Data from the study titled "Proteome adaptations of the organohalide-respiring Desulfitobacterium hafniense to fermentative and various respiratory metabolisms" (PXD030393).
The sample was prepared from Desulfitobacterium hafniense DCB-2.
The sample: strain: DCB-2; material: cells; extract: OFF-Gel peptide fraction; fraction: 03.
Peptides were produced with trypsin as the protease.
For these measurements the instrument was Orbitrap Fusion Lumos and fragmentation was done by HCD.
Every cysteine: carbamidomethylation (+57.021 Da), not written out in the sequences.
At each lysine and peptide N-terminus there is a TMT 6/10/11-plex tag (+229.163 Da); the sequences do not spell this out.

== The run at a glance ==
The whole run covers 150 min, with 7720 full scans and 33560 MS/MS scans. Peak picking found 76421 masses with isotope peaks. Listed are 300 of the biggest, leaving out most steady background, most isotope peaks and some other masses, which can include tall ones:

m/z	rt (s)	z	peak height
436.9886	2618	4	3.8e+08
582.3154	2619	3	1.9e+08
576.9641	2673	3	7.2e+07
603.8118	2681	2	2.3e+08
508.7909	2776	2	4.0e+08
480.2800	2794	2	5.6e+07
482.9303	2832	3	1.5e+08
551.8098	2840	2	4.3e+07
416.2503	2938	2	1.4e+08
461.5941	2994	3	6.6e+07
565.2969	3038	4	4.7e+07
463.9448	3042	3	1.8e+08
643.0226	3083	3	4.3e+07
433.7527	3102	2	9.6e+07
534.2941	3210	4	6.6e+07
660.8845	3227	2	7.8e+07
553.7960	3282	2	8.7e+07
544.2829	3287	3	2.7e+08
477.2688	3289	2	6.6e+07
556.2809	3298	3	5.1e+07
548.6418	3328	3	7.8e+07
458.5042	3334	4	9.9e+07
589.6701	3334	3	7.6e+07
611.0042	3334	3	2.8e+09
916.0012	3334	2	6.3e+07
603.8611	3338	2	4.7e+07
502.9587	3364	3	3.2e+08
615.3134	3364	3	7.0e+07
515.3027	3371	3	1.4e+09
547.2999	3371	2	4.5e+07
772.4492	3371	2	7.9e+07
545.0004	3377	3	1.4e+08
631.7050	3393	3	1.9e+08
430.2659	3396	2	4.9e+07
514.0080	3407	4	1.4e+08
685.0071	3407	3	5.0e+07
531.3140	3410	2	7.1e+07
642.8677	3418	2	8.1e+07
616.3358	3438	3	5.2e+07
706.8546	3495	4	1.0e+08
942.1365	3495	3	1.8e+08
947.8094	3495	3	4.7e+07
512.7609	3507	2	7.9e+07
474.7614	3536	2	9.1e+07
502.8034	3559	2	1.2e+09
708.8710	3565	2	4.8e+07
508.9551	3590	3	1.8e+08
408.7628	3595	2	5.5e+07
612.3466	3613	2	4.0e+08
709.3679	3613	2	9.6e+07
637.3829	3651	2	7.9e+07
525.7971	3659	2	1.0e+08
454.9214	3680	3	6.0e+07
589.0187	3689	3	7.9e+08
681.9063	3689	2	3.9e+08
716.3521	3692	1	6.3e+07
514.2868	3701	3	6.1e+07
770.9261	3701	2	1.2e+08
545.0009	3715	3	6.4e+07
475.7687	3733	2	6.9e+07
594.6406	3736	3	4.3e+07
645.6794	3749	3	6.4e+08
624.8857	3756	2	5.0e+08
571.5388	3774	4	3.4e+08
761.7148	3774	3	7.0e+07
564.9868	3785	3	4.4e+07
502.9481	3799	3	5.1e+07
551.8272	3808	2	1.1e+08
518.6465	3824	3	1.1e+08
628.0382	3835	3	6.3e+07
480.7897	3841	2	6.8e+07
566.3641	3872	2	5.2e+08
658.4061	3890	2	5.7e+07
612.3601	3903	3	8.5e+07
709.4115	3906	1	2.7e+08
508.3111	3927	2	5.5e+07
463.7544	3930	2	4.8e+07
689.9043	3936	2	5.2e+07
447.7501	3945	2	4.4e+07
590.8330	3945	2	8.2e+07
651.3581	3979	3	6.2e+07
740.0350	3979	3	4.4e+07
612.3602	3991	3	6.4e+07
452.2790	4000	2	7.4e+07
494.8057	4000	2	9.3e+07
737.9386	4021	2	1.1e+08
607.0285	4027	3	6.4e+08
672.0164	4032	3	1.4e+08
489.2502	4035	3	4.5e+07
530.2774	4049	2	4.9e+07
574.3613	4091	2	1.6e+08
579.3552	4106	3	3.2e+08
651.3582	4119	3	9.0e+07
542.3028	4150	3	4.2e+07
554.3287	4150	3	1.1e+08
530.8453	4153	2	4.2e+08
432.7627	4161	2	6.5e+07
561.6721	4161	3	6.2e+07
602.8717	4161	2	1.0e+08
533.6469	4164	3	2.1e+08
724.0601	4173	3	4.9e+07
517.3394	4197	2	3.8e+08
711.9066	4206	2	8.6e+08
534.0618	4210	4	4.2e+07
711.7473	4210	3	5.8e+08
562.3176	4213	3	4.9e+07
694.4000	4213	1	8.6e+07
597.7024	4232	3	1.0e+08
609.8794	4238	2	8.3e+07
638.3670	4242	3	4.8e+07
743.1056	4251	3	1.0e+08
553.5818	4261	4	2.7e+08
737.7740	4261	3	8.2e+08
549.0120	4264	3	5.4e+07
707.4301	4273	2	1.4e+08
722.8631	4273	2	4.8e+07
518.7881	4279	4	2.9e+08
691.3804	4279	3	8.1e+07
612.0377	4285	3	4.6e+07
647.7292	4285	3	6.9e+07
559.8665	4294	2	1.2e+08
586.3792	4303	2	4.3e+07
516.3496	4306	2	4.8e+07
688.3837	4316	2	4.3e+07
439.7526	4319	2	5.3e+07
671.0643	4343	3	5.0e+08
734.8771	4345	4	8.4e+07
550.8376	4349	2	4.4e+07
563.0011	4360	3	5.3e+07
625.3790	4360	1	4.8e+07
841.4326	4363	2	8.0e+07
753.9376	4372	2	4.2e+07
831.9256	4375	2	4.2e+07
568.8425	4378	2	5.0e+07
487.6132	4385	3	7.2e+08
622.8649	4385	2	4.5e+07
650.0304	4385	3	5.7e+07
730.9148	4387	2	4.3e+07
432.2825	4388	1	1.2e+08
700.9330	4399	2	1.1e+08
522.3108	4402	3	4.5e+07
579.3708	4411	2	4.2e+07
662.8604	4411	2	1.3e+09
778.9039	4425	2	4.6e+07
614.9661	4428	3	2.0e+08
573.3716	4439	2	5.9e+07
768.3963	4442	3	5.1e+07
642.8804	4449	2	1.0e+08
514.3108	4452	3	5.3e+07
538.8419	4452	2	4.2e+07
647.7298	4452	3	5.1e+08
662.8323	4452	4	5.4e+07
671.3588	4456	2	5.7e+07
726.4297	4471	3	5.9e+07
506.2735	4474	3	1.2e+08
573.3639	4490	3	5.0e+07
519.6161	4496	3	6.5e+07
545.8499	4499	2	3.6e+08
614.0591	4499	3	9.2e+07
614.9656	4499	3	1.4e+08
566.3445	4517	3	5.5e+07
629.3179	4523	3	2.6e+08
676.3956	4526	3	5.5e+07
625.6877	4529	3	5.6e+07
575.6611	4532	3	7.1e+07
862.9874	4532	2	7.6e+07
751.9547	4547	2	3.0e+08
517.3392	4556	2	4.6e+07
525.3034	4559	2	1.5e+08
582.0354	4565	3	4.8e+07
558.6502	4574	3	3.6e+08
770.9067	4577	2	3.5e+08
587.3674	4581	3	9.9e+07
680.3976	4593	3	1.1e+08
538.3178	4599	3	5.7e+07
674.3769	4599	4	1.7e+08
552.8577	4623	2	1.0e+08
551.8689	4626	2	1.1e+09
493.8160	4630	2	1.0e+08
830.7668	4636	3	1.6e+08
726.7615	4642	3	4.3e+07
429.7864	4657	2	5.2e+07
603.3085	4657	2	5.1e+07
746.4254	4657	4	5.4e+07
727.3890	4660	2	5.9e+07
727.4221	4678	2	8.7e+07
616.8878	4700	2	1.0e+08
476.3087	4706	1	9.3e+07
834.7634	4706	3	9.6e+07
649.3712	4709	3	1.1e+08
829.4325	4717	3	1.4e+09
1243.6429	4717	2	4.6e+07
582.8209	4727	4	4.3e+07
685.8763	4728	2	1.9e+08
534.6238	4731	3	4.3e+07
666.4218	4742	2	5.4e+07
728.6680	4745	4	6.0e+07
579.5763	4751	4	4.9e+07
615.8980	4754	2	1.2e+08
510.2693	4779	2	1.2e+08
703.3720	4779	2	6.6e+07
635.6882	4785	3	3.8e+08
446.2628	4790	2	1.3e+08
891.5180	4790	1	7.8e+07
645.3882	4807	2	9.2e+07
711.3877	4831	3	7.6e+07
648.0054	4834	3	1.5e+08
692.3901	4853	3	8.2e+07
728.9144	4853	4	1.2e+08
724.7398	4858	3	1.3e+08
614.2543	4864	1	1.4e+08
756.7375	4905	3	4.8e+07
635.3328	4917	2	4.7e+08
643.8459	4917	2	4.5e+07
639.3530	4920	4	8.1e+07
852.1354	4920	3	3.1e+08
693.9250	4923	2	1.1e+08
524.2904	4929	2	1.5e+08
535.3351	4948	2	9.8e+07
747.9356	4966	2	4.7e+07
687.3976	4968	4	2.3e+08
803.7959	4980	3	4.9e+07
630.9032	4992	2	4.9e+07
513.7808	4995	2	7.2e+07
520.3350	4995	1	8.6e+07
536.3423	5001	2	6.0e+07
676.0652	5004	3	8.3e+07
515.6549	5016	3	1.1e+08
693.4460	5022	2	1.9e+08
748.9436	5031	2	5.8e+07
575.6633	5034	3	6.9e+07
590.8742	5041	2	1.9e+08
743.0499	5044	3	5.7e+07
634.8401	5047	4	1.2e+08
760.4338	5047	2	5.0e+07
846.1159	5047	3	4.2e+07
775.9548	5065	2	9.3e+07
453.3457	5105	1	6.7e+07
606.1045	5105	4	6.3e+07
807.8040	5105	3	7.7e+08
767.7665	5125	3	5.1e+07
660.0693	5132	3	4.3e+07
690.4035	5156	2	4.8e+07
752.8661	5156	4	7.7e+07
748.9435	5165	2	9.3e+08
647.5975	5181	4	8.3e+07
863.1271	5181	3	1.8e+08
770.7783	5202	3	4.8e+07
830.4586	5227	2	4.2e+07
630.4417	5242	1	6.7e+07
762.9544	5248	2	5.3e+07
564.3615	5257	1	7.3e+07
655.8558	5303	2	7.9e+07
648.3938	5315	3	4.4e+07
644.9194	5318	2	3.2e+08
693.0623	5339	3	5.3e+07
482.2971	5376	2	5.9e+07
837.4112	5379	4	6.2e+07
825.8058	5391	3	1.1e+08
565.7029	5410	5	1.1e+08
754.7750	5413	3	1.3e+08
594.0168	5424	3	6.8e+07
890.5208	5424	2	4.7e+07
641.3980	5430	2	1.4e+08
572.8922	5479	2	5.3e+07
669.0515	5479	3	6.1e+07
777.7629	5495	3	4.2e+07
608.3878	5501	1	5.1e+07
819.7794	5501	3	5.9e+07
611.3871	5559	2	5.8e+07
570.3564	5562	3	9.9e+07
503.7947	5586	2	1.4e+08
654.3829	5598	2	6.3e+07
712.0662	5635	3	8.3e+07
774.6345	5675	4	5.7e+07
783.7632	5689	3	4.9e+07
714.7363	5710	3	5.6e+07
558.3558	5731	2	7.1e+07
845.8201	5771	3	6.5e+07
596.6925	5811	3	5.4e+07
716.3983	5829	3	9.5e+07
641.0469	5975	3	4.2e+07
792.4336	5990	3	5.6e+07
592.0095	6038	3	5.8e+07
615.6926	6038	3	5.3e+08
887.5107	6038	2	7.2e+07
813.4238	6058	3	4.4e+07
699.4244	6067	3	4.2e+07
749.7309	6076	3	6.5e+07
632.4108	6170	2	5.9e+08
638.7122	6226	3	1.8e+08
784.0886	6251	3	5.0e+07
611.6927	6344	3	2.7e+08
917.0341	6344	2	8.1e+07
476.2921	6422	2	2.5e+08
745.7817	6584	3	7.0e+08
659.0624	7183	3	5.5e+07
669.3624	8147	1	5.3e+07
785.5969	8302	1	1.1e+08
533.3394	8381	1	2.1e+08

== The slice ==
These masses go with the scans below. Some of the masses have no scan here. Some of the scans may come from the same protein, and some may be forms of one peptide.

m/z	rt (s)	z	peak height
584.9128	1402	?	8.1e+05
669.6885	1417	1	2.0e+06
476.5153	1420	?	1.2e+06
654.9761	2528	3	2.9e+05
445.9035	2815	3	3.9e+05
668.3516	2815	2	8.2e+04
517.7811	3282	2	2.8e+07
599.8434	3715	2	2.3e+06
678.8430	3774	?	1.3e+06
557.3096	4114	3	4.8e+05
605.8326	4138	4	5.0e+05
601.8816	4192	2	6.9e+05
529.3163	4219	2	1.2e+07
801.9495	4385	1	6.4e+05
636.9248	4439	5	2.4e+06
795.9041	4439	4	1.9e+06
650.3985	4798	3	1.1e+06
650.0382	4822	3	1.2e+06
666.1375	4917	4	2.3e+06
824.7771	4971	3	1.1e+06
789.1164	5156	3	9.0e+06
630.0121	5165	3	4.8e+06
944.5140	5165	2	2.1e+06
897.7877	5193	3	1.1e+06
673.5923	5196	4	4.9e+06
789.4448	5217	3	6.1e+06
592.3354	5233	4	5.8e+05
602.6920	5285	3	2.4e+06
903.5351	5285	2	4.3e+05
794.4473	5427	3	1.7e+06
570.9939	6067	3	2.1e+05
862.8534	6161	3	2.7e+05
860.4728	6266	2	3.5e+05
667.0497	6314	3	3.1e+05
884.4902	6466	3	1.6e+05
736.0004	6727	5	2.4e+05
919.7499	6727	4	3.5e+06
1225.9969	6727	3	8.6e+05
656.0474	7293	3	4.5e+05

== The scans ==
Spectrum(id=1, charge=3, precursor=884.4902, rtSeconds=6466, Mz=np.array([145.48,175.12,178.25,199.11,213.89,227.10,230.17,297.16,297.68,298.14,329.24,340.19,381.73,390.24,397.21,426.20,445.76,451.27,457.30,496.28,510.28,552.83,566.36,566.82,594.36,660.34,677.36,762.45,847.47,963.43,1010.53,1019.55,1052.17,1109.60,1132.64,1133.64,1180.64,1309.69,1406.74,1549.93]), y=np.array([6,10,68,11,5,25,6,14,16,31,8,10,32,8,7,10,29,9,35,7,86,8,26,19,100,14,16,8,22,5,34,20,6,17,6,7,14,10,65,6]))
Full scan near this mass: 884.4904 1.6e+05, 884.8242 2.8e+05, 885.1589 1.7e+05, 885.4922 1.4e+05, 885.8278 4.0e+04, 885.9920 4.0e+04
Assignments: y1 175.12, int PE-CO 199.11, int PE 227.10, cleaved tag 230.17, int PAQ 297.16, b3++ 297.68, int PEA 298.14, b1 329.24, int LPE 340.19, b5++ 381.73, int PEAV 397.21, int PAQE 426.20, b6++ 445.76, y3 451.27, b2 457.30, b7++ 510.28, a3 566.36, b8++ 566.82, b3 594.36, y5-NH3 660.34, y5 677.36, b5 762.45, y7 847.47, y8 1010.53, b7 1019.55, y9 1109.60, b8 1132.64, b8 iso1 1133.64, y10 1180.64, y11 1309.69, y12 1406.74
Proposed sequence: VQHPAQELLPEAVYGLPELYR
Estimated confidence: 99%
Protein: N-acetyl-gamma-glutamyl-phosphate reductase (argC, B8FW47)

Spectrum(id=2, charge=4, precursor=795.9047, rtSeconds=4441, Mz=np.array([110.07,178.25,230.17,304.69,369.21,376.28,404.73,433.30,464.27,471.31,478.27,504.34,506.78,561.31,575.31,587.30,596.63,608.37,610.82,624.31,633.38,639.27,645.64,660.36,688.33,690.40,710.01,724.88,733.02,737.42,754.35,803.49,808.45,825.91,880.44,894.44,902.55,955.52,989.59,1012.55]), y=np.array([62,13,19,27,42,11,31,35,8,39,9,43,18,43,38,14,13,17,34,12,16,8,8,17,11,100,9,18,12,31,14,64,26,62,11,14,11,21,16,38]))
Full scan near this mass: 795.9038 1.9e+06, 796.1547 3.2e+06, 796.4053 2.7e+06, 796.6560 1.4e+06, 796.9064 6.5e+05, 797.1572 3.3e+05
Assignments: Imm-H 110.07, cleaved tag 230.17, b4++ 304.69, b5++ 369.21, y1 376.28, b6++ 404.73, y2 433.30, b3 471.31, b7++ 478.27, y3 504.34, b8++ 506.78, b9++ 575.31, b15+++ 596.63, b4 608.37, b10++ 610.82, y4 633.38, b16+++ 645.64, b11++ 660.36, b17+++ 688.33, y5 690.40, b12++ 724.88, b5 737.42, y6 803.49, b6 808.45, b14++ 825.91, b15++ 894.44, y7 902.55, b7 955.52, y8 989.59, b8 1012.55
Proposed sequence: GLAHEAFGHAVESDHM(+15.99)QESVLGEAGK
Estimated confidence: 99%
Protein: Peptidase U62 modulator of DNA gyrase (Dhaf_4088, B8FT81)

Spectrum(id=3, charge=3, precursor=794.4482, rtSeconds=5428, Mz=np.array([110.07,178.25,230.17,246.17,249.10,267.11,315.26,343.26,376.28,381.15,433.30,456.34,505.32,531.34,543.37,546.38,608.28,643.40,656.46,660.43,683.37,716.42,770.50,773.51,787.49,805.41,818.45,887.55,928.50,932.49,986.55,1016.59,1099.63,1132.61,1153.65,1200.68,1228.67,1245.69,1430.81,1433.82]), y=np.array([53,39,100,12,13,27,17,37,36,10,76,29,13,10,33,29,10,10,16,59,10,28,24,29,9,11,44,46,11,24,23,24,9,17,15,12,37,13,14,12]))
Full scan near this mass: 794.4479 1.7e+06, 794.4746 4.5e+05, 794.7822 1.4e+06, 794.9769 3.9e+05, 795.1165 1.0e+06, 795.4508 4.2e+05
Assignments: none
Proposed sequence: unknown

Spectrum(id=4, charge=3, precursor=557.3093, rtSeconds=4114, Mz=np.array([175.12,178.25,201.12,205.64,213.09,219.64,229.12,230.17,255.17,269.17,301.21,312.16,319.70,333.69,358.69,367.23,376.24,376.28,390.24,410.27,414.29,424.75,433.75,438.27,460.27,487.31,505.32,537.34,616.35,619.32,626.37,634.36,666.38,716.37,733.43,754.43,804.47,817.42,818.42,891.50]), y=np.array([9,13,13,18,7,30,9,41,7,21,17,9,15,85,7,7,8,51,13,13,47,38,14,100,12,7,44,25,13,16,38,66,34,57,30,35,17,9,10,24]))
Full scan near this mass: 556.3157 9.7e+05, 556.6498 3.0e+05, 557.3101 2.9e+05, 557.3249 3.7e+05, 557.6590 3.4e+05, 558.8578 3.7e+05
Assignments: y1 175.12, cleaved tag 230.17, b1 301.21, y7++ 358.69, b2 414.29, y6 619.32, b4 626.37, y7 716.37, b5 754.43, y8 817.42
Proposed sequence: ALPDQVTPGQTSAR
Estimated confidence: 99%
Protein: Uncharacterized protein (Dhaf_2558, B8FV76)

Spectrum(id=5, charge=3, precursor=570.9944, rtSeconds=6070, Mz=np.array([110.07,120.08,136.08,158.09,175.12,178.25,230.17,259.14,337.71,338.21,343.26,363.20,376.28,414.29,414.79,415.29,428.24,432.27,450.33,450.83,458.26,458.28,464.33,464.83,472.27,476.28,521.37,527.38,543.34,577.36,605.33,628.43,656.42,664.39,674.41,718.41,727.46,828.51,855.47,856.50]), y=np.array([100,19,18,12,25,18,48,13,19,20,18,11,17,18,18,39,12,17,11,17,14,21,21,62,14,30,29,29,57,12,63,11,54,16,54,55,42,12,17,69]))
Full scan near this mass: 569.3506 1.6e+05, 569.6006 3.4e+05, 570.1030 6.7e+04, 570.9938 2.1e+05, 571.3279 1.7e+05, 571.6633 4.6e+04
Assignments: Imm-H 110.07, y1-NH3 158.09, y1 175.12, cleaved tag 230.17, y2-NH3 259.14, b1 343.26, y3 363.20, b2 414.29, y7++ 428.24, y4 476.28, b3 543.34, y5 605.33, a4 628.43, b4 656.42, y6 718.41, b5 727.46, a6 828.51, y7 855.47, b6 856.50
Proposed sequence: LAELAEHLELSTR
Estimated confidence: 99%
Protein: Ferredoxin (Dhaf_3310, B8G2H8)

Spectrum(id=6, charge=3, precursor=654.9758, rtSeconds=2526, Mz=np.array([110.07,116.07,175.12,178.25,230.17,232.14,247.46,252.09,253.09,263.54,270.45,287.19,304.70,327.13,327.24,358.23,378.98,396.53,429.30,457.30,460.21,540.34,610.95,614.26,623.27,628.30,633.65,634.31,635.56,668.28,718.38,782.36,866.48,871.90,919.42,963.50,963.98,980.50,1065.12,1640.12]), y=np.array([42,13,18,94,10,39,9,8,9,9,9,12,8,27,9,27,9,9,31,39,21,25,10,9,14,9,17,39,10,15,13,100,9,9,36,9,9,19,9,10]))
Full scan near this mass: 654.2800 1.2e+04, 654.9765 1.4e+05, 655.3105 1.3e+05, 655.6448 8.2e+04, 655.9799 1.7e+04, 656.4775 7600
Assignments: Imm-H 110.07, y1 175.12, cleaved tag 230.17, y2 232.14, int DH 253.09, b1 287.19, int PND 327.13, b2 358.23, a3 429.30, b3 457.30, y9++ 460.21, b4-CH4SO 540.34, y12-H2O++ 614.26, y12++ 623.27, prec-CH4SO+++ 633.65, y7-NH3 668.28, b5 718.38, y8 782.36, y9 919.42, b8-CH4SO 980.50
Proposed sequence: GAVM(+15.99)NPNDHPH(+15.99)GGGEGR
Estimated confidence: 50%
Could also be: GAVM(+15.99)NPNDHP(+15.99)HGGGEGR - 20%
Localization is not certain.
Protein: Large ribosomal subunit protein uL2 (rplB, B8G1W9), if the peptide is right

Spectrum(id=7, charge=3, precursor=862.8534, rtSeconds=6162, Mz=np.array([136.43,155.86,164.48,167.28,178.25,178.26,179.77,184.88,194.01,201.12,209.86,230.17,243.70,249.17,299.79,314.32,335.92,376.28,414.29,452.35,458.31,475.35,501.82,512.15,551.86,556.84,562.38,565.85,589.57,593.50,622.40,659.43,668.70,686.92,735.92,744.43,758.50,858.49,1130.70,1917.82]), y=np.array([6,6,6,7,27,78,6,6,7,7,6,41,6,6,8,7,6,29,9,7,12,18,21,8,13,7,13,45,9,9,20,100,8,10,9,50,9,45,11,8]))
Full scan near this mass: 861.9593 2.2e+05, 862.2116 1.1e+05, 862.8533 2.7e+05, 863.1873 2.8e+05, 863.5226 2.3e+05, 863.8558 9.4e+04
Assignments: int LS 201.12, cleaved tag 230.17, y1 376.28, b4++ 458.31, y2 475.35, b5++ 501.82, b6-H2O++ 556.84, y3 562.38, b6++ 565.85, b7++ 622.40, y4 659.43, b8++ 686.92, b9-NH3++ 735.92, b9++ 744.43, y5 758.50, b11++ 858.49, b6 1130.70
Proposed sequence: KTNLSQLEDIDLVPSVK
Estimated confidence: 99%
Protein: Ferredoxin (Dhaf_3310, B8G2H8)

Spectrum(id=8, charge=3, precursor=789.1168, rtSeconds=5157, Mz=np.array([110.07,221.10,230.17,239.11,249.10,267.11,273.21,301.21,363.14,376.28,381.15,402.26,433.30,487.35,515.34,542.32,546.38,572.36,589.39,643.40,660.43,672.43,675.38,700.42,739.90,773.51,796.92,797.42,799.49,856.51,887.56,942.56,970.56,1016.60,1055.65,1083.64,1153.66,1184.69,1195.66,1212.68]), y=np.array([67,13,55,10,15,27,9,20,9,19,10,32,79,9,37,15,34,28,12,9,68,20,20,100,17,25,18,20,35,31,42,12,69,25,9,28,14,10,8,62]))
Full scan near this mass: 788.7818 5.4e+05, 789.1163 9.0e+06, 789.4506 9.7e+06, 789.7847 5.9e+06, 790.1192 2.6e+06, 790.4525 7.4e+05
Assignments: Imm-H 110.07, cleaved tag 230.17, int EH-CO 239.11, int EH-H2O 249.10, int EH 267.11, a1 273.21, b1 301.21, int HEN-H2O 363.14, y1 376.28, int HEN 381.15, b2 402.26, y2 433.30, a3 487.35, b3 515.34, y3 546.38, b4 572.36, y4-NH3 643.40, y4 660.43, a5 672.43, b11++ 675.38, b5 700.42, b12++ 739.90, y5 773.51, b13++ 796.92, b13++ iso1 797.42, b6 799.49, b7 856.51, y6 887.56, a8 942.56, b8 970.56, y7 1016.60, a9 1055.65, b9 1083.64, y8 1153.66, a10 1184.69, b10-NH3 1195.66, b10 1212.68
Proposed sequence: ATIGQVGNLEHENINIGK
Estimated confidence: 99%
Protein: Large ribosomal subunit protein uL2 (rplB, B8G1W9)

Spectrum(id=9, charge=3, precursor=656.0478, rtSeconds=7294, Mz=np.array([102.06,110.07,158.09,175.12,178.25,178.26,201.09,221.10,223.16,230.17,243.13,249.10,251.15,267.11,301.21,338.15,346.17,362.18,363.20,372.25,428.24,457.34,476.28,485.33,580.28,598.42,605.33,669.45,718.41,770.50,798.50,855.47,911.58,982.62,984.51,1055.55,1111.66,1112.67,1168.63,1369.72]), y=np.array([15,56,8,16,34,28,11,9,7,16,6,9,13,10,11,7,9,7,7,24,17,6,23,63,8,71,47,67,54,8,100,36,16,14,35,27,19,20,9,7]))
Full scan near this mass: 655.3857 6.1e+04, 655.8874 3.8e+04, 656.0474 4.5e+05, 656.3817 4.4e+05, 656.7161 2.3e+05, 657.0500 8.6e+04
Compared with scan 5, this peptide measures about 255.16 Da heavier. The peaks in common include scan 5's y1, y3, y4, y5, y6, y7 and y7++. Moved by the same mass: that scan's b1 to 598.42 (b4 here), b2 to 669.45 (b5 here), b3 to 798.50 (b6 here), b4 to 911.58 (b7 here), b5 to 982.62 (b8 here).
Assignments: Imm-E 102.06, Imm-H 110.07, y1-NH3 158.09, y1 175.12, int AE 201.09, int HL-CO 223.16, cleaved tag 230.17, int EL 243.13, int EH-H2O 249.10, int HL 251.15, int EH 267.11, b1 301.21, int AEH 338.15, y3-NH3 346.17, y3 363.20, b2 372.25, y7++ 428.24, a3 457.34, y4 476.28, b3 485.33, b4 598.42, y5 605.33, b5 669.45, y6 718.41, a6 770.50, b6 798.50, y7 855.47, b7 911.58, b8 982.62, y8 984.51, y9 1055.55, b9 1111.66, b9 iso1 1112.67, y10 1168.63
Proposed sequence: AALLAELAEHLELSTR
Estimated confidence: 99%
Protein: Ferredoxin (Dhaf_3310, B8G2H8)

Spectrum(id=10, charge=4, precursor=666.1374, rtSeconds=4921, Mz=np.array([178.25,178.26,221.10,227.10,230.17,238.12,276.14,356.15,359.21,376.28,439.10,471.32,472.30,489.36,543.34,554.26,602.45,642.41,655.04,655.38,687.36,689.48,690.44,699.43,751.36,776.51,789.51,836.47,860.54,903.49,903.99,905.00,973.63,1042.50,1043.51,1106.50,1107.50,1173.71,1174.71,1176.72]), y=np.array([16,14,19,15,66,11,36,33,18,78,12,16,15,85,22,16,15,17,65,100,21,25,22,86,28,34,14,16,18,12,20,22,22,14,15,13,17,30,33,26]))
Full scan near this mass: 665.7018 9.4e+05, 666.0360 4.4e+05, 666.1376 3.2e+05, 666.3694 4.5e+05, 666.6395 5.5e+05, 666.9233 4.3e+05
Assignments: cleaved tag 230.17, y1 376.28, b3 471.32, y13+++ 655.04, y13+++ iso1 655.38, b5 699.43
Proposed sequence: GIALDPSRQEEFKAGVEK
Estimated confidence: 35%
Protein: Hydroxypyruvate isomerase (Dhaf_1174, B8G117), if the peptide is right

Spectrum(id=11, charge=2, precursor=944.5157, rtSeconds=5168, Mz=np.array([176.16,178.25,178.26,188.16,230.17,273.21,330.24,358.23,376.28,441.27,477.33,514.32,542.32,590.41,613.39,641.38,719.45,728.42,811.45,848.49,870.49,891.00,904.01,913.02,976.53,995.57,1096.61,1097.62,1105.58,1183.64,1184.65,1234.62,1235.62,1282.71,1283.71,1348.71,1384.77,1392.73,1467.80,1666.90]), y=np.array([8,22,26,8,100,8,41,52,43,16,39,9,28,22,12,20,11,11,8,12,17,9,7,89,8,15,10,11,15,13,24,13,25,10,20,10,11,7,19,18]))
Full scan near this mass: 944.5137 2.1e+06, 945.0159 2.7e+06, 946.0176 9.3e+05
Assignments: cleaved tag 230.17, a1 330.24, b1 358.23, y1 376.28, b2-CH4SO 441.27, y2 477.33, b3-CH4SO 542.32, y3 590.41, b4-CH4SO 641.38, y4 719.45, b5-CH4SO 728.42, y5 848.49, b7-CH4SO 976.53, y6 995.57, y7 1096.61, y7 iso1 1097.62, b8-CH4SO 1105.58, y8 1183.64, b9-CH4SO 1234.62, y9 1282.71
Proposed sequence: QM(+15.99)TVSTFEEITK
Estimated confidence: 99%
Protein: Large ribosomal subunit protein uL2 (rplB, B8G1W9)

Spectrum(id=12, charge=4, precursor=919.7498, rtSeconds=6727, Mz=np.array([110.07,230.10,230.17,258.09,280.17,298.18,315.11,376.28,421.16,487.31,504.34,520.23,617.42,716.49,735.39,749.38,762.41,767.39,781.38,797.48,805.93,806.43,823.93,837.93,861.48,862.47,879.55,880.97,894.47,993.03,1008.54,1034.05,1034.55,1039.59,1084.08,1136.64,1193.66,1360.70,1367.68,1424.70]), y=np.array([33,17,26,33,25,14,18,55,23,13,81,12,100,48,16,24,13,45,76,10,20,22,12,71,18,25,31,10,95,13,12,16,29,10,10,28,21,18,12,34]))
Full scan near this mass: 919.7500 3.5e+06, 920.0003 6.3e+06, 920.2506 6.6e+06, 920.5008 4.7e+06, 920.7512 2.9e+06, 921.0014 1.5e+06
Assignments: Imm-H 110.07, int PC-CO 230.10, cleaved tag 230.17, int PC 258.09, int PVT-H2O 280.17, int PVT 298.18, int GPC 315.11, y1 376.28, int PCY 421.16, y2-NH3 487.31, y2 504.34, int PCYV 520.23, y3 617.42, y4 716.49, b5 762.41, b12++ 781.38, b6-CH4SO 797.48, b13++ 837.93, b6 861.48, y5 879.55, b14++ 894.47, b7 1008.54, b17-H2O++ 1034.05, b17-NH3++ 1034.55, y6 1039.59, b18-NH3++ 1084.08, y7 1136.64, y8 1193.66, b11-CH4SO 1360.70, b10 1367.68, b11 1424.70
Proposed sequence: VGM(+15.99)TQVFTEEGHLIPVTVVEAGPCYVIQK
Estimated confidence: 99%
Protein: Large ribosomal subunit protein uL3 (rplC, Q250N2)

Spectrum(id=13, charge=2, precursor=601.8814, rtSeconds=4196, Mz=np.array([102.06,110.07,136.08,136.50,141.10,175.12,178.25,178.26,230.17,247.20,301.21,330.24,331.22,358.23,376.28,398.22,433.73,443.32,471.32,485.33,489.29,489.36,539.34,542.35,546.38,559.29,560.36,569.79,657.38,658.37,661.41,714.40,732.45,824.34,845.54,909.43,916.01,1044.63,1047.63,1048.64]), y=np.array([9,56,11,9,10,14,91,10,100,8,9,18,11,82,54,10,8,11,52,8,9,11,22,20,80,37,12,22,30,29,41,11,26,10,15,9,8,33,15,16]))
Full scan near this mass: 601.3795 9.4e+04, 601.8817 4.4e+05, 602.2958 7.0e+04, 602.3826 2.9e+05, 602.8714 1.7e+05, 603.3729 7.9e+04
Assignments: Imm-E 102.06, cleaved tag 230.17, b1 301.21, a2 330.24, b2 358.23, y1 376.28, a3 443.32, b3 471.32, y2 489.36, y3 546.38, b5 657.38, b6 714.40, y5 732.45, y6 845.54
Proposed sequence: AGLGEGLK
Estimated confidence: 45%
Could also be: ALGGEGLK - 20%
The order of two neighbouring residues is in doubt.

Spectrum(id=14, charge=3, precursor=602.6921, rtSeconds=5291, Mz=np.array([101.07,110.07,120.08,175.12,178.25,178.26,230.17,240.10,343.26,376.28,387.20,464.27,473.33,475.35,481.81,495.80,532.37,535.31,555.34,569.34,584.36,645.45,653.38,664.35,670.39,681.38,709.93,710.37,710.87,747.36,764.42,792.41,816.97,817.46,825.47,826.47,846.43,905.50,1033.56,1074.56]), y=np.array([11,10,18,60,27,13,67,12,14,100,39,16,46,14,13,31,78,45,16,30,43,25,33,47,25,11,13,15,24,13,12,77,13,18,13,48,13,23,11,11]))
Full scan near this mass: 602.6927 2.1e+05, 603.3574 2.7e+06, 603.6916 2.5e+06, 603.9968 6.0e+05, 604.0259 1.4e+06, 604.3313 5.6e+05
Assignments: Imm-Q 101.07, cleaved tag 230.17, y1 376.28, b2 464.27, y2 475.35, y3 532.37, b3 535.31, y4 645.45, b4 664.35, a5 764.42, b5 792.41, b6 905.50, b7 1033.56
Proposed sequence: YAAEQLQQIGVK
Estimated confidence: 99%
Protein: Hydroxypyruvate isomerase (Dhaf_1174, B8G117)

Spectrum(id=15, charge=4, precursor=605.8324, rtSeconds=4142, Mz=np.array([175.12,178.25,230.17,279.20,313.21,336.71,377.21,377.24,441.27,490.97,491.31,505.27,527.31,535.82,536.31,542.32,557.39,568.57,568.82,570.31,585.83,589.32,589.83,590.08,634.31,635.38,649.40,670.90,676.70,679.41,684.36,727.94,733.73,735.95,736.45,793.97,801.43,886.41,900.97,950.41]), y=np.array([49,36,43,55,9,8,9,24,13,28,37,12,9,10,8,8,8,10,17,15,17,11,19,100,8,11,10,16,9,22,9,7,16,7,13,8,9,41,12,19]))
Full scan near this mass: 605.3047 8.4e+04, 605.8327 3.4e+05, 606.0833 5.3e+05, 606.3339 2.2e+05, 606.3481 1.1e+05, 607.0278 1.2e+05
Assignments: y1 175.12, cleaved tag 230.17, y4++ 279.20, y2-H2O 313.21, y5++ 336.71, b1 377.21, b2-CH4SO 441.27, y10+++ 490.97, y10+++ iso1 491.31, b2 505.27, y4 557.39, b3-CH4SO 570.31, prec-CH4SO++++ 589.83, b3 634.31, y8-NH3++ 635.38, y9-NH3++ 670.90, y9++ 679.41, b4-CH4SO 684.36, y10++ 735.95, y10++ iso1 736.45, b6-CH4SO 886.41, b6 950.41
Proposed sequence: M(+15.99)QENSDLAQKEDIIRR
Estimated confidence: 99%
Protein: Transcriptional regulator (Dhaf_3585, B8FQR5)

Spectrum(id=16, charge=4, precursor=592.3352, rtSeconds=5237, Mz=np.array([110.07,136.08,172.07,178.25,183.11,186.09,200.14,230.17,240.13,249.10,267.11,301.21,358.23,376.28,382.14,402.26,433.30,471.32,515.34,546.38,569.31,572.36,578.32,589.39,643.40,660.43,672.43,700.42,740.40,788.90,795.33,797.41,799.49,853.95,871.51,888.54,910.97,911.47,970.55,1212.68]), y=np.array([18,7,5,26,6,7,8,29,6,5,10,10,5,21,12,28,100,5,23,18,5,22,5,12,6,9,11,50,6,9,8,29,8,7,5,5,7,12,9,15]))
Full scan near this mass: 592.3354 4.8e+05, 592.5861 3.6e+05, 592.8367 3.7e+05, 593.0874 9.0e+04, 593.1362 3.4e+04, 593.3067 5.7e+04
Against scan 8, this peptide measures about 0.98 Da heavier. Shared peaks include that scan's b5, b6, b8, b10, y1, y2, y3 and y4. Moved by the same mass, divided by the ion's charge: scan 8's b13++ to 797.41, y6 to 888.54.
Assignments: Imm-H 110.07, int GN 172.07, int GQ 186.09, cleaved tag 230.17, int EH-H2O 249.10, int EH 267.11, b1 301.21, y1 376.28, int HEN(+0.98) 382.14, b2 402.26, y2 433.30, b3 515.34, y3 546.38, y8-NH3++ 569.31, b4 572.36, y4-NH3 643.40, y4 660.43, a5 672.43, b5 700.42, b13-NH3++ 788.90, b13++ 797.41, b6 799.49, b14++ 853.95, y6-NH3 871.51, y6 888.54, b15++ 910.97, b15++ iso1 911.47, b8 970.55, b10 1212.68
Proposed sequence: ATIGQVGNLEHEN(+0.98)INIGK
Estimated confidence: 98%
Protein: Large ribosomal subunit protein uL2 (rplB, B8G1W9)

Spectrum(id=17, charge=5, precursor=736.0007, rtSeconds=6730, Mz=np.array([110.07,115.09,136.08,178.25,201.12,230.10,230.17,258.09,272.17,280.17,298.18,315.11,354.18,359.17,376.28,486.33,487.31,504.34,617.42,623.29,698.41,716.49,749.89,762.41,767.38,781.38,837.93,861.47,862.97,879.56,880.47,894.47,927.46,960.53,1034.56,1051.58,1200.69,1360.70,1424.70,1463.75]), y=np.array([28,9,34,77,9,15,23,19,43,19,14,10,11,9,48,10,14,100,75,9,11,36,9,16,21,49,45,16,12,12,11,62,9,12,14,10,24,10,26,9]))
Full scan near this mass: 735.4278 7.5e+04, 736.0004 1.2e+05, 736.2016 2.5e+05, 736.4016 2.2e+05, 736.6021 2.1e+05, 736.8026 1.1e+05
Same neutral mass as scan 12, in a different charge state and at about the same time. The peaks in common include that scan's b12++, b13++, b14++, y1, y2, y3, y4 and y5.
Assignments: Imm-H 110.07, Imm-Y 136.08, int VT 201.12, int PC-CO 230.10, cleaved tag 230.17, int PC 258.09, int PVT-H2O 280.17, int PVT 298.18, int GPC 315.11, y1 376.28, y2-H2O 486.33, y2-NH3 487.31, y2 504.34, y3 617.42, b5-CH4SO 698.41, y4 716.49, b5 762.41, b12++ 781.38, b13++ 837.93, b6 861.47, y5 879.56, b14++ 894.47, b11-CH4SO 1360.70, b11 1424.70
Proposed sequence: VGM(+15.99)TQVFTEEGHLIPVTVVEAGPCYVIQK
Estimated confidence: 90%
Protein: Large ribosomal subunit protein uL3 (rplC, Q250N2)

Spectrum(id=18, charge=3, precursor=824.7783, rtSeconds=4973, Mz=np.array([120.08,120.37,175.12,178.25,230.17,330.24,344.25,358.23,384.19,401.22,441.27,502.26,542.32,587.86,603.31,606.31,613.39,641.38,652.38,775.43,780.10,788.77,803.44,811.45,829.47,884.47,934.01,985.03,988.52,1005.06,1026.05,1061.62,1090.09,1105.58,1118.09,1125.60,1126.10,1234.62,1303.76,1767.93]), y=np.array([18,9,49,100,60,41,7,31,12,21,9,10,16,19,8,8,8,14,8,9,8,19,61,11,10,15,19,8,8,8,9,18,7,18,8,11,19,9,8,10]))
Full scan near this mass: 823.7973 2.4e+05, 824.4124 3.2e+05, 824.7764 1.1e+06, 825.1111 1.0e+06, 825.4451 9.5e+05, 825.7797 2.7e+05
Relative to scan 11, this peptide measures about 584.30 Da heavier. The peaks in common include scan 11's b1. Moved by the same mass: scan 11's y2 to 1061.62 (y7 here), y8 to 1767.93 (y13 here).
Assignments: Imm-F 120.08, y1 175.12, cleaved tag 230.17, a1 330.24, b1 358.23, y3-NH3 384.19, y3 401.22, b2-CH4SO 441.27, y4 502.26, b3-CH4SO 542.32, y8++ 587.86, y5 603.31, b3 606.31, b4-CH4SO 641.38, y9++ 652.38, prec-CH4SO+++ 803.44, b6-CH4SO 829.47, y13++ 884.47, y14++ 934.01, y7 1061.62, b8-CH4SO 1105.58, b9-CH4SO 1234.62, y13 1767.93
Proposed sequence: QM(+15.99)TVSTFEEITKTTPER
Estimated confidence: 99%
Protein: Large ribosomal subunit protein uL2 (rplB, B8G1W9)

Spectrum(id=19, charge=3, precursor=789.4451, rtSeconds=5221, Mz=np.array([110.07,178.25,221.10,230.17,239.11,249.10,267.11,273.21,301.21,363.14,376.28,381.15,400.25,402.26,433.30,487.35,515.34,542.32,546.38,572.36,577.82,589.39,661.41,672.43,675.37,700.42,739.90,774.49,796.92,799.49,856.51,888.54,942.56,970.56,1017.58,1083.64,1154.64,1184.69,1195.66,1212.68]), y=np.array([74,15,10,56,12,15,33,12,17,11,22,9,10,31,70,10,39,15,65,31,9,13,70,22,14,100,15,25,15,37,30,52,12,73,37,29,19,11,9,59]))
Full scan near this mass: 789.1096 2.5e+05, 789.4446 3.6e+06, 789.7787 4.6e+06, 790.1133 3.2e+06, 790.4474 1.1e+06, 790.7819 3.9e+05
The same neutral mass as scan 16, at another charge and at about the same time. A modification may sit on another residue here, which would move the fragments between the two sites. The peaks in common include scan 16's b5, b6, b8, b10, y1, y2, y3 and y6.
Assignments: Imm-H 110.07, cleaved tag 230.17, int EH-CO 239.11, int EH-H2O 249.10, int EH 267.11, a1 273.21, b1 301.21, int HEN-H2O 363.14, y1 376.28, int HEN 381.15, b2 402.26, y2 433.30, a3 487.35, b3 515.34, y3 546.38, b4 572.36, y8++ 577.82, y4 661.41, a5 672.43, b11++ 675.37, b5 700.42, b12++ 739.90, y5 774.49, b13++ 796.92, b6 799.49, b7 856.51, y6 888.54, a8 942.56, b8 970.56, y7 1017.58, b9 1083.64, y8 1154.64, a10 1184.69, b10-NH3 1195.66, b10 1212.68
Proposed sequence: ATIGQVGNLEHENIN(+0.98)IGK
Estimated confidence: 99%
Protein: Large ribosomal subunit protein uL2 (rplB, B8G1W9)

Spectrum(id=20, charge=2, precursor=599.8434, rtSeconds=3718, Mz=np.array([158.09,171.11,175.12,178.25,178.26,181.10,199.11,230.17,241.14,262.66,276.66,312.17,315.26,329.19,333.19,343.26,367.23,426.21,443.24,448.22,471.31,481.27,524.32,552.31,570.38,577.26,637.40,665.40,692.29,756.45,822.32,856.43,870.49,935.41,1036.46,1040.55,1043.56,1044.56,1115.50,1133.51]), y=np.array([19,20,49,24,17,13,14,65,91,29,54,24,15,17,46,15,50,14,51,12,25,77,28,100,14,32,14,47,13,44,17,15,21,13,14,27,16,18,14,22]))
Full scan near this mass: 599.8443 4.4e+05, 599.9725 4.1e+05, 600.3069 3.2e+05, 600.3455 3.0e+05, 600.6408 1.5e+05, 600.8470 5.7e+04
Assignments: y1-NH3 158.09, y1 175.12, cleaved tag 230.17, y3-NH3 312.17, a1 315.26, y3 329.19, b1 343.26, y4-NH3 426.21, y4 443.24, b2 471.31, b3 570.38, b5 756.45, y8 856.43, b6 870.49
Proposed sequence: IQVADNPGR
Estimated confidence: 99%
Protein: Hydroxypyruvate isomerase (Dhaf_1174, B8G117)

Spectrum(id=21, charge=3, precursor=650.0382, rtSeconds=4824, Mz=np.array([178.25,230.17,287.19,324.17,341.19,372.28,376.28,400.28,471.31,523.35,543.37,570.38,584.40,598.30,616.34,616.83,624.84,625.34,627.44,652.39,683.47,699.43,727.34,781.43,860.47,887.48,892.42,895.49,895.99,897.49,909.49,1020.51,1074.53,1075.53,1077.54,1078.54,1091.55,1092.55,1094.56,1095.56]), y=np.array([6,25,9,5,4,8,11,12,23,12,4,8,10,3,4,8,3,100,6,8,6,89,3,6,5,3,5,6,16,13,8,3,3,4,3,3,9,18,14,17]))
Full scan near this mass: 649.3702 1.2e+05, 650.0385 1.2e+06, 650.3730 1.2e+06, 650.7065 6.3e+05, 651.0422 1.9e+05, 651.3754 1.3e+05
Assignments: cleaved tag 230.17, b1 287.19, int PSR 341.19, a2 372.28, y1 376.28, b2 400.28, b3 471.31, y2 523.35, b4 584.40, int PSRQE 598.30, y8-H2O++ 616.34, y8-NH3++ 616.83, y8++ 625.34, y3 652.39, b5 699.43, int PSRQEE 727.34, y4 781.43, y5 909.49
Proposed sequence: GIALDPSRQEEFK
Estimated confidence: 99%
Protein: Hydroxypyruvate isomerase (Dhaf_1174, B8G117)

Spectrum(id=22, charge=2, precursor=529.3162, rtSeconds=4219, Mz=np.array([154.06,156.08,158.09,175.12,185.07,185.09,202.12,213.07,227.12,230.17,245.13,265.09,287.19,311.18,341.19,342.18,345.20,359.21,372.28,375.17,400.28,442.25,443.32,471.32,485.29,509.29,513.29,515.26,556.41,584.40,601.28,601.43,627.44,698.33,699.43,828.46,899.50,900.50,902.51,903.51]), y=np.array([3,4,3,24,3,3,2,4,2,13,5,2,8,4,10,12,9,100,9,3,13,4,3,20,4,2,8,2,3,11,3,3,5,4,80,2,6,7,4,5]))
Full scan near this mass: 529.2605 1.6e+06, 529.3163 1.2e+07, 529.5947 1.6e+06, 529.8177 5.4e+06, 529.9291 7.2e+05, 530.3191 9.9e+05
Relative to scan 21, the neutral mass is about 890.47 Da lighter. Shared peaks include that scan's b1, b2, b3, b4 and b5.
Assignments: y1-NH3 158.09, y1 175.12, int PS 185.09, cleaved tag 230.17, y2-NH3 245.13, b1 287.19, y3-H2O 341.19, y3-NH3 342.18, y3 359.21, a2 372.28, b2 400.28, a3 443.32, b3 471.32, a4 556.41, b4 584.40, b5 699.43
Proposed sequence: GIALDPSR
Estimated confidence: 99%
Protein: Hydroxypyruvate isomerase (Dhaf_1174, B8G117)

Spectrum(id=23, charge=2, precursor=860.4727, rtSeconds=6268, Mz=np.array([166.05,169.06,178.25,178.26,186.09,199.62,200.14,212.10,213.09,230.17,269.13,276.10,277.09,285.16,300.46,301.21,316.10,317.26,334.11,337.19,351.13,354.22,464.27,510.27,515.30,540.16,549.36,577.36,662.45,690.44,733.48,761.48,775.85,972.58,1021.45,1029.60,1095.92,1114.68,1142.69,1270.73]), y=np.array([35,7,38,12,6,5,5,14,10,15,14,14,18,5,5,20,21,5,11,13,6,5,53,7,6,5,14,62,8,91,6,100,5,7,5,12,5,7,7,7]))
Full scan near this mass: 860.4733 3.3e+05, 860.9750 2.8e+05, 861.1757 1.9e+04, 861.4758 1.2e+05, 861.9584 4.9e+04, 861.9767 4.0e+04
Assignments: y1 166.05, int GQ 186.09, int PN 212.10, cleaved tag 230.17, int PNG 269.13, y2-H2O 276.10, y2-NH3 277.09, int NGL 285.16, b1 301.21, y3-NH3 334.11, y3 351.13, b2 464.27, int PNGLQ 510.27, a3 549.36, b3 577.36, a4 662.45, b4 690.44, a5 733.48, b5 761.48, b7 972.58, b8 1029.60, a9 1114.68, b9 1142.69, b10 1270.73
Proposed sequence: AYILAPNGLQVGQM(+15.99)
Estimated confidence: 99%
Protein: Large ribosomal subunit protein uL2 (rplB, B8G1W9)

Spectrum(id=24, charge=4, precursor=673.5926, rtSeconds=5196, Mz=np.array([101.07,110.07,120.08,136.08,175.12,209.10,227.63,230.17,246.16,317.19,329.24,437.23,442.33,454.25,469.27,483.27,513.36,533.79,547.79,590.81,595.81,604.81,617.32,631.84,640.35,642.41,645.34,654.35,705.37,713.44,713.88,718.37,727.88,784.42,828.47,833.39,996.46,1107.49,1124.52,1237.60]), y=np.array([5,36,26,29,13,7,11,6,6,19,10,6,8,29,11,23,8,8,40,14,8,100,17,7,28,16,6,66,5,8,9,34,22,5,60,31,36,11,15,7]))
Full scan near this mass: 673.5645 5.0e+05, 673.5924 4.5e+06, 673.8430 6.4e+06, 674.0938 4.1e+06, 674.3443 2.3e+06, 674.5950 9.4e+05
Assignments: Imm-Q 101.07, Imm-H 110.07, Imm-F 120.08, Imm-Y 136.08, y1 175.12, int HA 209.10, y4++ 227.63, cleaved tag 230.17, y2 246.16, y3 317.19, b1 329.24, y4-NH3 437.23, b2 442.33, y4 454.25, b7++ 483.27, b3 513.36, b8++ 547.79, b9-H2O++ 595.81, b9++ 604.81, y5 617.32, b4 642.41, b10-H2O++ 645.34, b10++ 654.35, b5 713.44, y6 718.37, b11++ 727.88, b12++ 784.42, b6 828.47, y7 833.39, y8 996.46, y9-NH3 1107.49, y9 1124.52, y10 1237.60
Proposed sequence: VIAEADHENVFLQYDTYHAAR
Estimated confidence: 99%
Protein: Hydroxypyruvate isomerase (Dhaf_1174, B8G117)

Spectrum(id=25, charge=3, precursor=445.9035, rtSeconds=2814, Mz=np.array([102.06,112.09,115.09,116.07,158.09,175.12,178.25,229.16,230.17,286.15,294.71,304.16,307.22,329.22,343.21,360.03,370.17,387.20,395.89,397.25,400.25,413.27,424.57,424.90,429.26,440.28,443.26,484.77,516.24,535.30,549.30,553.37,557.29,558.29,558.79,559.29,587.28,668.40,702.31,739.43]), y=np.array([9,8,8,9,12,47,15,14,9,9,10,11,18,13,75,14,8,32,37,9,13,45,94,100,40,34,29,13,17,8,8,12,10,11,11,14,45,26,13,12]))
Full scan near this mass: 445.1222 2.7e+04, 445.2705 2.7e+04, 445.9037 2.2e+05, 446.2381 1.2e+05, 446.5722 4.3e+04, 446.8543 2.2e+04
Assignments: Imm-E 102.06, Imm-R-NH3 112.09, y1-NH3 158.09, y1 175.12, b2++ 229.16, cleaved tag 230.17, y2-H2O 286.15, y2 304.16, b4++ 343.21, y3-CH4SO 387.20, prec-CH4SO+++ 424.57, prec-CH4SO+++ iso1 424.90, b2-NH3 440.28, b6++ 443.26, y4-CH4SO 516.24, b3-NH3 553.37, y5-CH4SO 587.28, b4-NH3 668.40, y6-CH4SO 702.31, b5-NH3 739.43
Proposed sequence: ARLDAEM(+15.99)ER
Estimated confidence: 99%
Protein: Geranylgeranyl pyrophosphate synthase-like protein (Dhaf_0098, B8FY62)

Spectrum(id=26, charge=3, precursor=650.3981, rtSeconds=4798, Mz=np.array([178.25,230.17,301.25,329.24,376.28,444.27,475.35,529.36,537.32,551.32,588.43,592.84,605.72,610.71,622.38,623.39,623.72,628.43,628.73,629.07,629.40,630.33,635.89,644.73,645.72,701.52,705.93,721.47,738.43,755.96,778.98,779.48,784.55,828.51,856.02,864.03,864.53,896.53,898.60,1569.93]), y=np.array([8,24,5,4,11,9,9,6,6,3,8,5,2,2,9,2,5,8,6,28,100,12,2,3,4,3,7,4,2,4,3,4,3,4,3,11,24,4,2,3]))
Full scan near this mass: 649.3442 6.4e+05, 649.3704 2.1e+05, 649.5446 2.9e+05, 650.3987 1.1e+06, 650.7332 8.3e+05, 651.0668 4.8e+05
Assignments: cleaved tag 230.17, a1 301.25, b1 329.24, y1 376.28, b2 444.27, y2 475.35, b6++ 551.32, y3 588.43, prec-CH4SO+++ 629.07, b4 630.33, prec-NH3+++ 644.73, y4 701.52, y5-CH4SO 784.55, y6-CH4SO 898.60
Proposed sequence: VDADKNM(+15.99)ILVK
Estimated confidence: 99%
Protein: Large ribosomal subunit protein uL3 (rplC, Q250N2)

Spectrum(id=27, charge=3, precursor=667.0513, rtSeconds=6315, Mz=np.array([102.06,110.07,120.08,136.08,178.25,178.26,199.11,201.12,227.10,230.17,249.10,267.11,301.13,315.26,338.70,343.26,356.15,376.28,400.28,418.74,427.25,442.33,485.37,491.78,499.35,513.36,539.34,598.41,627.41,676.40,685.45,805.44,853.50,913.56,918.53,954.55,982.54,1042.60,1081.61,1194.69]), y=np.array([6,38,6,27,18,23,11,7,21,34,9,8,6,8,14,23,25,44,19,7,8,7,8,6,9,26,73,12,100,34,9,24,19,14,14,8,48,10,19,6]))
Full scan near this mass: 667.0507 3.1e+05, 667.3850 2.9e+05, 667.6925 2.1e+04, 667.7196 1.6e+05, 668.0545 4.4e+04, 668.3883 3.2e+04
Assignments: Imm-E 102.06, Imm-H 110.07, Imm-Y 136.08, int PE-CO 199.11, int PE 227.10, cleaved tag 230.17, int EH-H2O 249.10, int EH 267.11, int HY 301.13, a1 315.26, y3++ 338.70, b1 343.26, int PEE 356.15, y1 376.28, b2 400.28, a3 485.37, b3 513.36, y2 539.34, b4 627.41, y3 676.40, y4 805.44, b6 853.50, y5 918.53, a7 954.55, b7 982.54, b8 1081.61, b9 1194.69
Proposed sequence: LGINPEEVLEHYK
Estimated confidence: 99%
Protein: Transcriptional regulator, XRE family (Dhaf_3128, B8G090)

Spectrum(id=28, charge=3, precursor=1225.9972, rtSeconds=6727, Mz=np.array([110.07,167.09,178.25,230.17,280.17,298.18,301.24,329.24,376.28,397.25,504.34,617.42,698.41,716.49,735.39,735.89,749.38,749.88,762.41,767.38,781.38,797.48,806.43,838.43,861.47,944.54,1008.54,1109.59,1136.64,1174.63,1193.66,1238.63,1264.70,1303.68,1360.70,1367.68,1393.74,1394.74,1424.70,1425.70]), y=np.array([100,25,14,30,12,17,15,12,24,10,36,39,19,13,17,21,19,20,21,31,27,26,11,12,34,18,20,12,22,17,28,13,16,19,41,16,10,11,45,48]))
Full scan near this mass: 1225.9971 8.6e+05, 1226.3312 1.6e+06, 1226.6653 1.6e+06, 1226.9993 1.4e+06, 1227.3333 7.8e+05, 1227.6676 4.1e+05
Same neutral mass as scan 12, in a different charge state and at about the same time. Recurring here: scan 12's b11, b12++, y1, y2, y3, y4, y7 and y8.
Assignments: Imm-H 110.07, cleaved tag 230.17, int PVT-H2O 280.17, int PVT 298.18, a1 301.24, b1 329.24, y1 376.28, int PVTV 397.25, y2 504.34, y3 617.42, b5-CH4SO 698.41, y4 716.49, b5 762.41, b12++ 781.38, b6-CH4SO 797.48, b6 861.47, b7-CH4SO 944.54, b7 1008.54, b8 1109.59, y7 1136.64, b9-CH4SO 1174.63, y8 1193.66, b9 1238.63, y9 1264.70, b10-CH4SO 1303.68, b11-CH4SO 1360.70, b10 1367.68, y10 1393.74, y10 iso1 1394.74, b11 1424.70, b11 iso1 1425.70
Proposed sequence: VGM(+15.99)TQVFTEEGHLIPVTVVEAGPCYVIQK
Estimated confidence: 99%
Protein: Large ribosomal subunit protein uL3 (rplC, Q250N2)

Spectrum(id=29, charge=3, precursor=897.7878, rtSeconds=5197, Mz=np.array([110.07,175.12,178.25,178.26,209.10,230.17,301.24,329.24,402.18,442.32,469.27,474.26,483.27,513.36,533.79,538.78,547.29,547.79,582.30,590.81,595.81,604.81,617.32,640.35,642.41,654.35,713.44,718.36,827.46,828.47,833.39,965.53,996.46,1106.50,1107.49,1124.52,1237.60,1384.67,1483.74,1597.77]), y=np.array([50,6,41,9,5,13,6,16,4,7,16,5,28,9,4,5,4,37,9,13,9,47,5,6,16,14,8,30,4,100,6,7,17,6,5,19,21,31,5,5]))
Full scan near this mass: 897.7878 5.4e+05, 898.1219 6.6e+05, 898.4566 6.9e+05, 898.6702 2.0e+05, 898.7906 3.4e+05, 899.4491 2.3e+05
The same neutral mass as scan 24, at another charge and at about the same time. The peaks in common include that scan's b10++, y1, y5, y6, y7, y8, y9 and y10.
Assignments: Imm-H 110.07, y1 175.12, int HA 209.10, cleaved tag 230.17, a1 301.24, b1 329.24, int TYH 402.18, b2 442.32, b7-H2O++ 474.26, b7++ 483.27, b3 513.36, b8-H2O++ 538.78, b8++ 547.79, b9-H2O++ 595.81, b9++ 604.81, y5 617.32, b4 642.41, b10++ 654.35, b5 713.44, y6 718.36, b6 828.47, y7 833.39, b7 965.53, y8 996.46, y9-H2O 1106.50, y9-NH3 1107.49, y9 1124.52, y10 1237.60, y11 1384.67, y12 1483.74, y13 1597.77
Proposed sequence: VIAEADHENVFLQYDTYHAAR
Estimated confidence: 99%
Protein: Hydroxypyruvate isomerase (Dhaf_1174, B8G117)

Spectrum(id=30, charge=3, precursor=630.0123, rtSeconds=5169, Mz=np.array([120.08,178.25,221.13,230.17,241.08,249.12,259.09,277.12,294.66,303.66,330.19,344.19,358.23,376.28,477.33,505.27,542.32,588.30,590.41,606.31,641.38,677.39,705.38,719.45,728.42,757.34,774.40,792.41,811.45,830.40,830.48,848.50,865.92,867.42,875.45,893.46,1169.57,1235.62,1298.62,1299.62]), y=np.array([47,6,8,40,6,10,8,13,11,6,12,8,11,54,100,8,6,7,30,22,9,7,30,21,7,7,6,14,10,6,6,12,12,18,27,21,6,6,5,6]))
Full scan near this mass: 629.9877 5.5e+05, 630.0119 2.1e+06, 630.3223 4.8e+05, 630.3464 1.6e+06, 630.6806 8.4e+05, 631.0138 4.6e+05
The same neutral mass as scan 11, at another charge and at about the same time. Shared peaks include that scan's b1, y1, y2, y3, y4 and y5.
Assignments: Imm-F 120.08, int TF-CO 221.13, cleaved tag 230.17, int EE-H2O 241.08, int TF 249.12, int EE 259.09, int FE 277.12, b1 358.23, y1 376.28, y2 477.33, b2 505.27, b3-CH4SO 542.32, b3-H2O 588.30, y3 590.41, b3 606.31, b4-CH4SO 641.38, a4 677.39, b4 705.38, y4 719.45, b5-CH4SO 728.42, b5-H2O 774.40, b5 792.41, y5-H2O 830.48, y5 848.50, b6-H2O 875.45, b6 893.46, b8 1169.57, b9 1298.62, b9 iso1 1299.62
Proposed sequence: QM(+15.99)TVSTFEEITK
Estimated confidence: 99%
Protein: Large ribosomal subunit protein uL2 (rplB, B8G1W9)

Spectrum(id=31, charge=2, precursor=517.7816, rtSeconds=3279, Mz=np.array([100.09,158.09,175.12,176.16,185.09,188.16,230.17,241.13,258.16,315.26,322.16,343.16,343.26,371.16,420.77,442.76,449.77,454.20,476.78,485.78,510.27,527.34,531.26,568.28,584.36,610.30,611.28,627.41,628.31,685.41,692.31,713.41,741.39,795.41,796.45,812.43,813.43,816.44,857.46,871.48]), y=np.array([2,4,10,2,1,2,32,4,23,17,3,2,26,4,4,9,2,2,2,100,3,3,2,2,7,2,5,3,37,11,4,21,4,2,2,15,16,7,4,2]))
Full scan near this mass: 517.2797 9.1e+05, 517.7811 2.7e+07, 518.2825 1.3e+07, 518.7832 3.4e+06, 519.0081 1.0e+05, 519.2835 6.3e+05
Assignments: y1-NH3 158.09, y1 175.12, cleaved tag 230.17, y2-CH4SO 258.16, a1 315.26, y2 322.16, b1 343.26, int PSGE 371.16, prec-CH4SO++ 485.78, b3 527.34, y5-CH4SO 531.26, b4 584.36, y6-CH4SO 628.31, a5 685.41, y6 692.31, b5 713.41, b6-CH4SO 796.45
Proposed sequence: LPSGEM(+15.99)R
Estimated confidence: 99%
Protein: Large ribosomal subunit protein uL2 (rplB, B8G1W9)

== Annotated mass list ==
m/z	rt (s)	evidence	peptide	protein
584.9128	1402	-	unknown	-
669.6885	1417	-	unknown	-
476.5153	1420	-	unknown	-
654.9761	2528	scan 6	GAVM(+15.99)NPNDHPH(+15.99)GGGEGR (uncertain)	rplB, if the peptide is right
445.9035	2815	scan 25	ARLDAEM(+15.99)ER	Geranylgeranyl pyrophosphate synthase-like protein (B8FY62)
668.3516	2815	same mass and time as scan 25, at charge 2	ARLDAEM(+15.99)ER	Geranylgeranyl pyrophosphate synthase-like protein (B8FY62)
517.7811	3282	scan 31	LPSGEM(+15.99)R	rplB
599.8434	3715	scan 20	IQVADNPGR	Hydroxypyruvate isomerase (B8G117)
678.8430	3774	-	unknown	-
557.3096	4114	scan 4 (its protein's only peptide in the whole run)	ALPDQVTPGQTSAR	Uncharacterized protein (B8FV76) (rests on one peptide)
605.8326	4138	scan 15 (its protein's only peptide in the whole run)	M(+15.99)QENSDLAQKEDIIRR	Transcriptional regulator (B8FQR5) (rests on one peptide)
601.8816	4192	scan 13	AGLGEGLK (only a guess)	-
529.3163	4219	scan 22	GIALDPSR	Hydroxypyruvate isomerase (B8G117)
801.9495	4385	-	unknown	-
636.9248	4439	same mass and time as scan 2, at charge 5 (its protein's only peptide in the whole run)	GLAHEAFGHAVESDHM(+15.99)QESVLGEAGK	Peptidase U62 modulator of DNA gyrase (B8FT81) (rests on one peptide)
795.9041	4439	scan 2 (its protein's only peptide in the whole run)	GLAHEAFGHAVESDHM(+15.99)QESVLGEAGK	Peptidase U62 modulator of DNA gyrase (B8FT81) (rests on one peptide)
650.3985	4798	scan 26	VDADKNM(+15.99)ILVK	rplC
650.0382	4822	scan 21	GIALDPSRQEEFK	Hydroxypyruvate isomerase (B8G117)
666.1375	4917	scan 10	GIALDPSRQEEFKAGVEK (only a guess)	Hydroxypyruvate isomerase (B8G117), if the peptide is right
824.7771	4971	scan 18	QM(+15.99)TVSTFEEITKTTPER	rplB
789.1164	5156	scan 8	ATIGQVGNLEHENINIGK	rplB
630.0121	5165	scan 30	QM(+15.99)TVSTFEEITK	rplB
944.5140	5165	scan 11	QM(+15.99)TVSTFEEITK	rplB
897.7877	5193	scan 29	VIAEADHENVFLQYDTYHAAR	Hydroxypyruvate isomerase (B8G117)
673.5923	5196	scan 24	VIAEADHENVFLQYDTYHAAR	Hydroxypyruvate isomerase (B8G117)
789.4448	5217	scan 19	ATIGQVGNLEHENIN(+0.98)IGK	rplB
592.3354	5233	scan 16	ATIGQVGNLEHEN(+0.98)INIGK	rplB
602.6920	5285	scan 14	YAAEQLQQIGVK	Hydroxypyruvate isomerase (B8G117)
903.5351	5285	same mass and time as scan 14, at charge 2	YAAEQLQQIGVK	Hydroxypyruvate isomerase (B8G117)
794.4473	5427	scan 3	unknown	-
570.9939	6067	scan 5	LAELAEHLELSTR	Ferredoxin (B8G2H8)
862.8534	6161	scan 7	KTNLSQLEDIDLVPSVK	Ferredoxin (B8G2H8)
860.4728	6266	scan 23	AYILAPNGLQVGQM(+15.99)	rplB
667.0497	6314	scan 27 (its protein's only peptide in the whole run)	LGINPEEVLEHYK	Transcriptional regulator, XRE family (B8G090) (rests on one peptide)
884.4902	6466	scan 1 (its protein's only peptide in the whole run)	VQHPAQELLPEAVYGLPELYR	argC (rests on one peptide)
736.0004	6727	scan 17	VGM(+15.99)TQVFTEEGHLIPVTVVEAGPCYVIQK	rplC
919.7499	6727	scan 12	VGM(+15.99)TQVFTEEGHLIPVTVVEAGPCYVIQK	rplC
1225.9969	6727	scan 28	VGM(+15.99)TQVFTEEGHLIPVTVVEAGPCYVIQK	rplC
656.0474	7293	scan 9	AALLAELAEHLELSTR	Ferredoxin (B8G2H8)

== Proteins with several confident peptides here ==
- Scans 5, 7 and 9: 3 peptides of Ferredoxin (Dhaf_3310, B8G2H8). These scans cover residues 99-115 and 578-593 of its 608 residues.
- Scans 8, 11, 16, 18, 19, 23, 30 and 31: 5 peptides of Large ribosomal subunit protein uL2 (rplB, B8G1W9). These scans cover residues 15-31, 102-115, 176-182 and 190-207 of its 276 residues. Scan 6 may belong here too.
- Scans 12, 17, 26 and 28: 2 peptides of Large ribosomal subunit protein uL3 (rplC, Q250N2). These scans cover residues 13-41 and 182-192 of its 212 residues.
- Scans 14, 20, 21, 22, 24 and 29: 5 peptides of Hydroxypyruvate isomerase (Dhaf_1174, B8G117). These scans cover residues 76-88, 132-143, 168-188 and 207-215 of its 262 residues. Scan 10 may belong here too.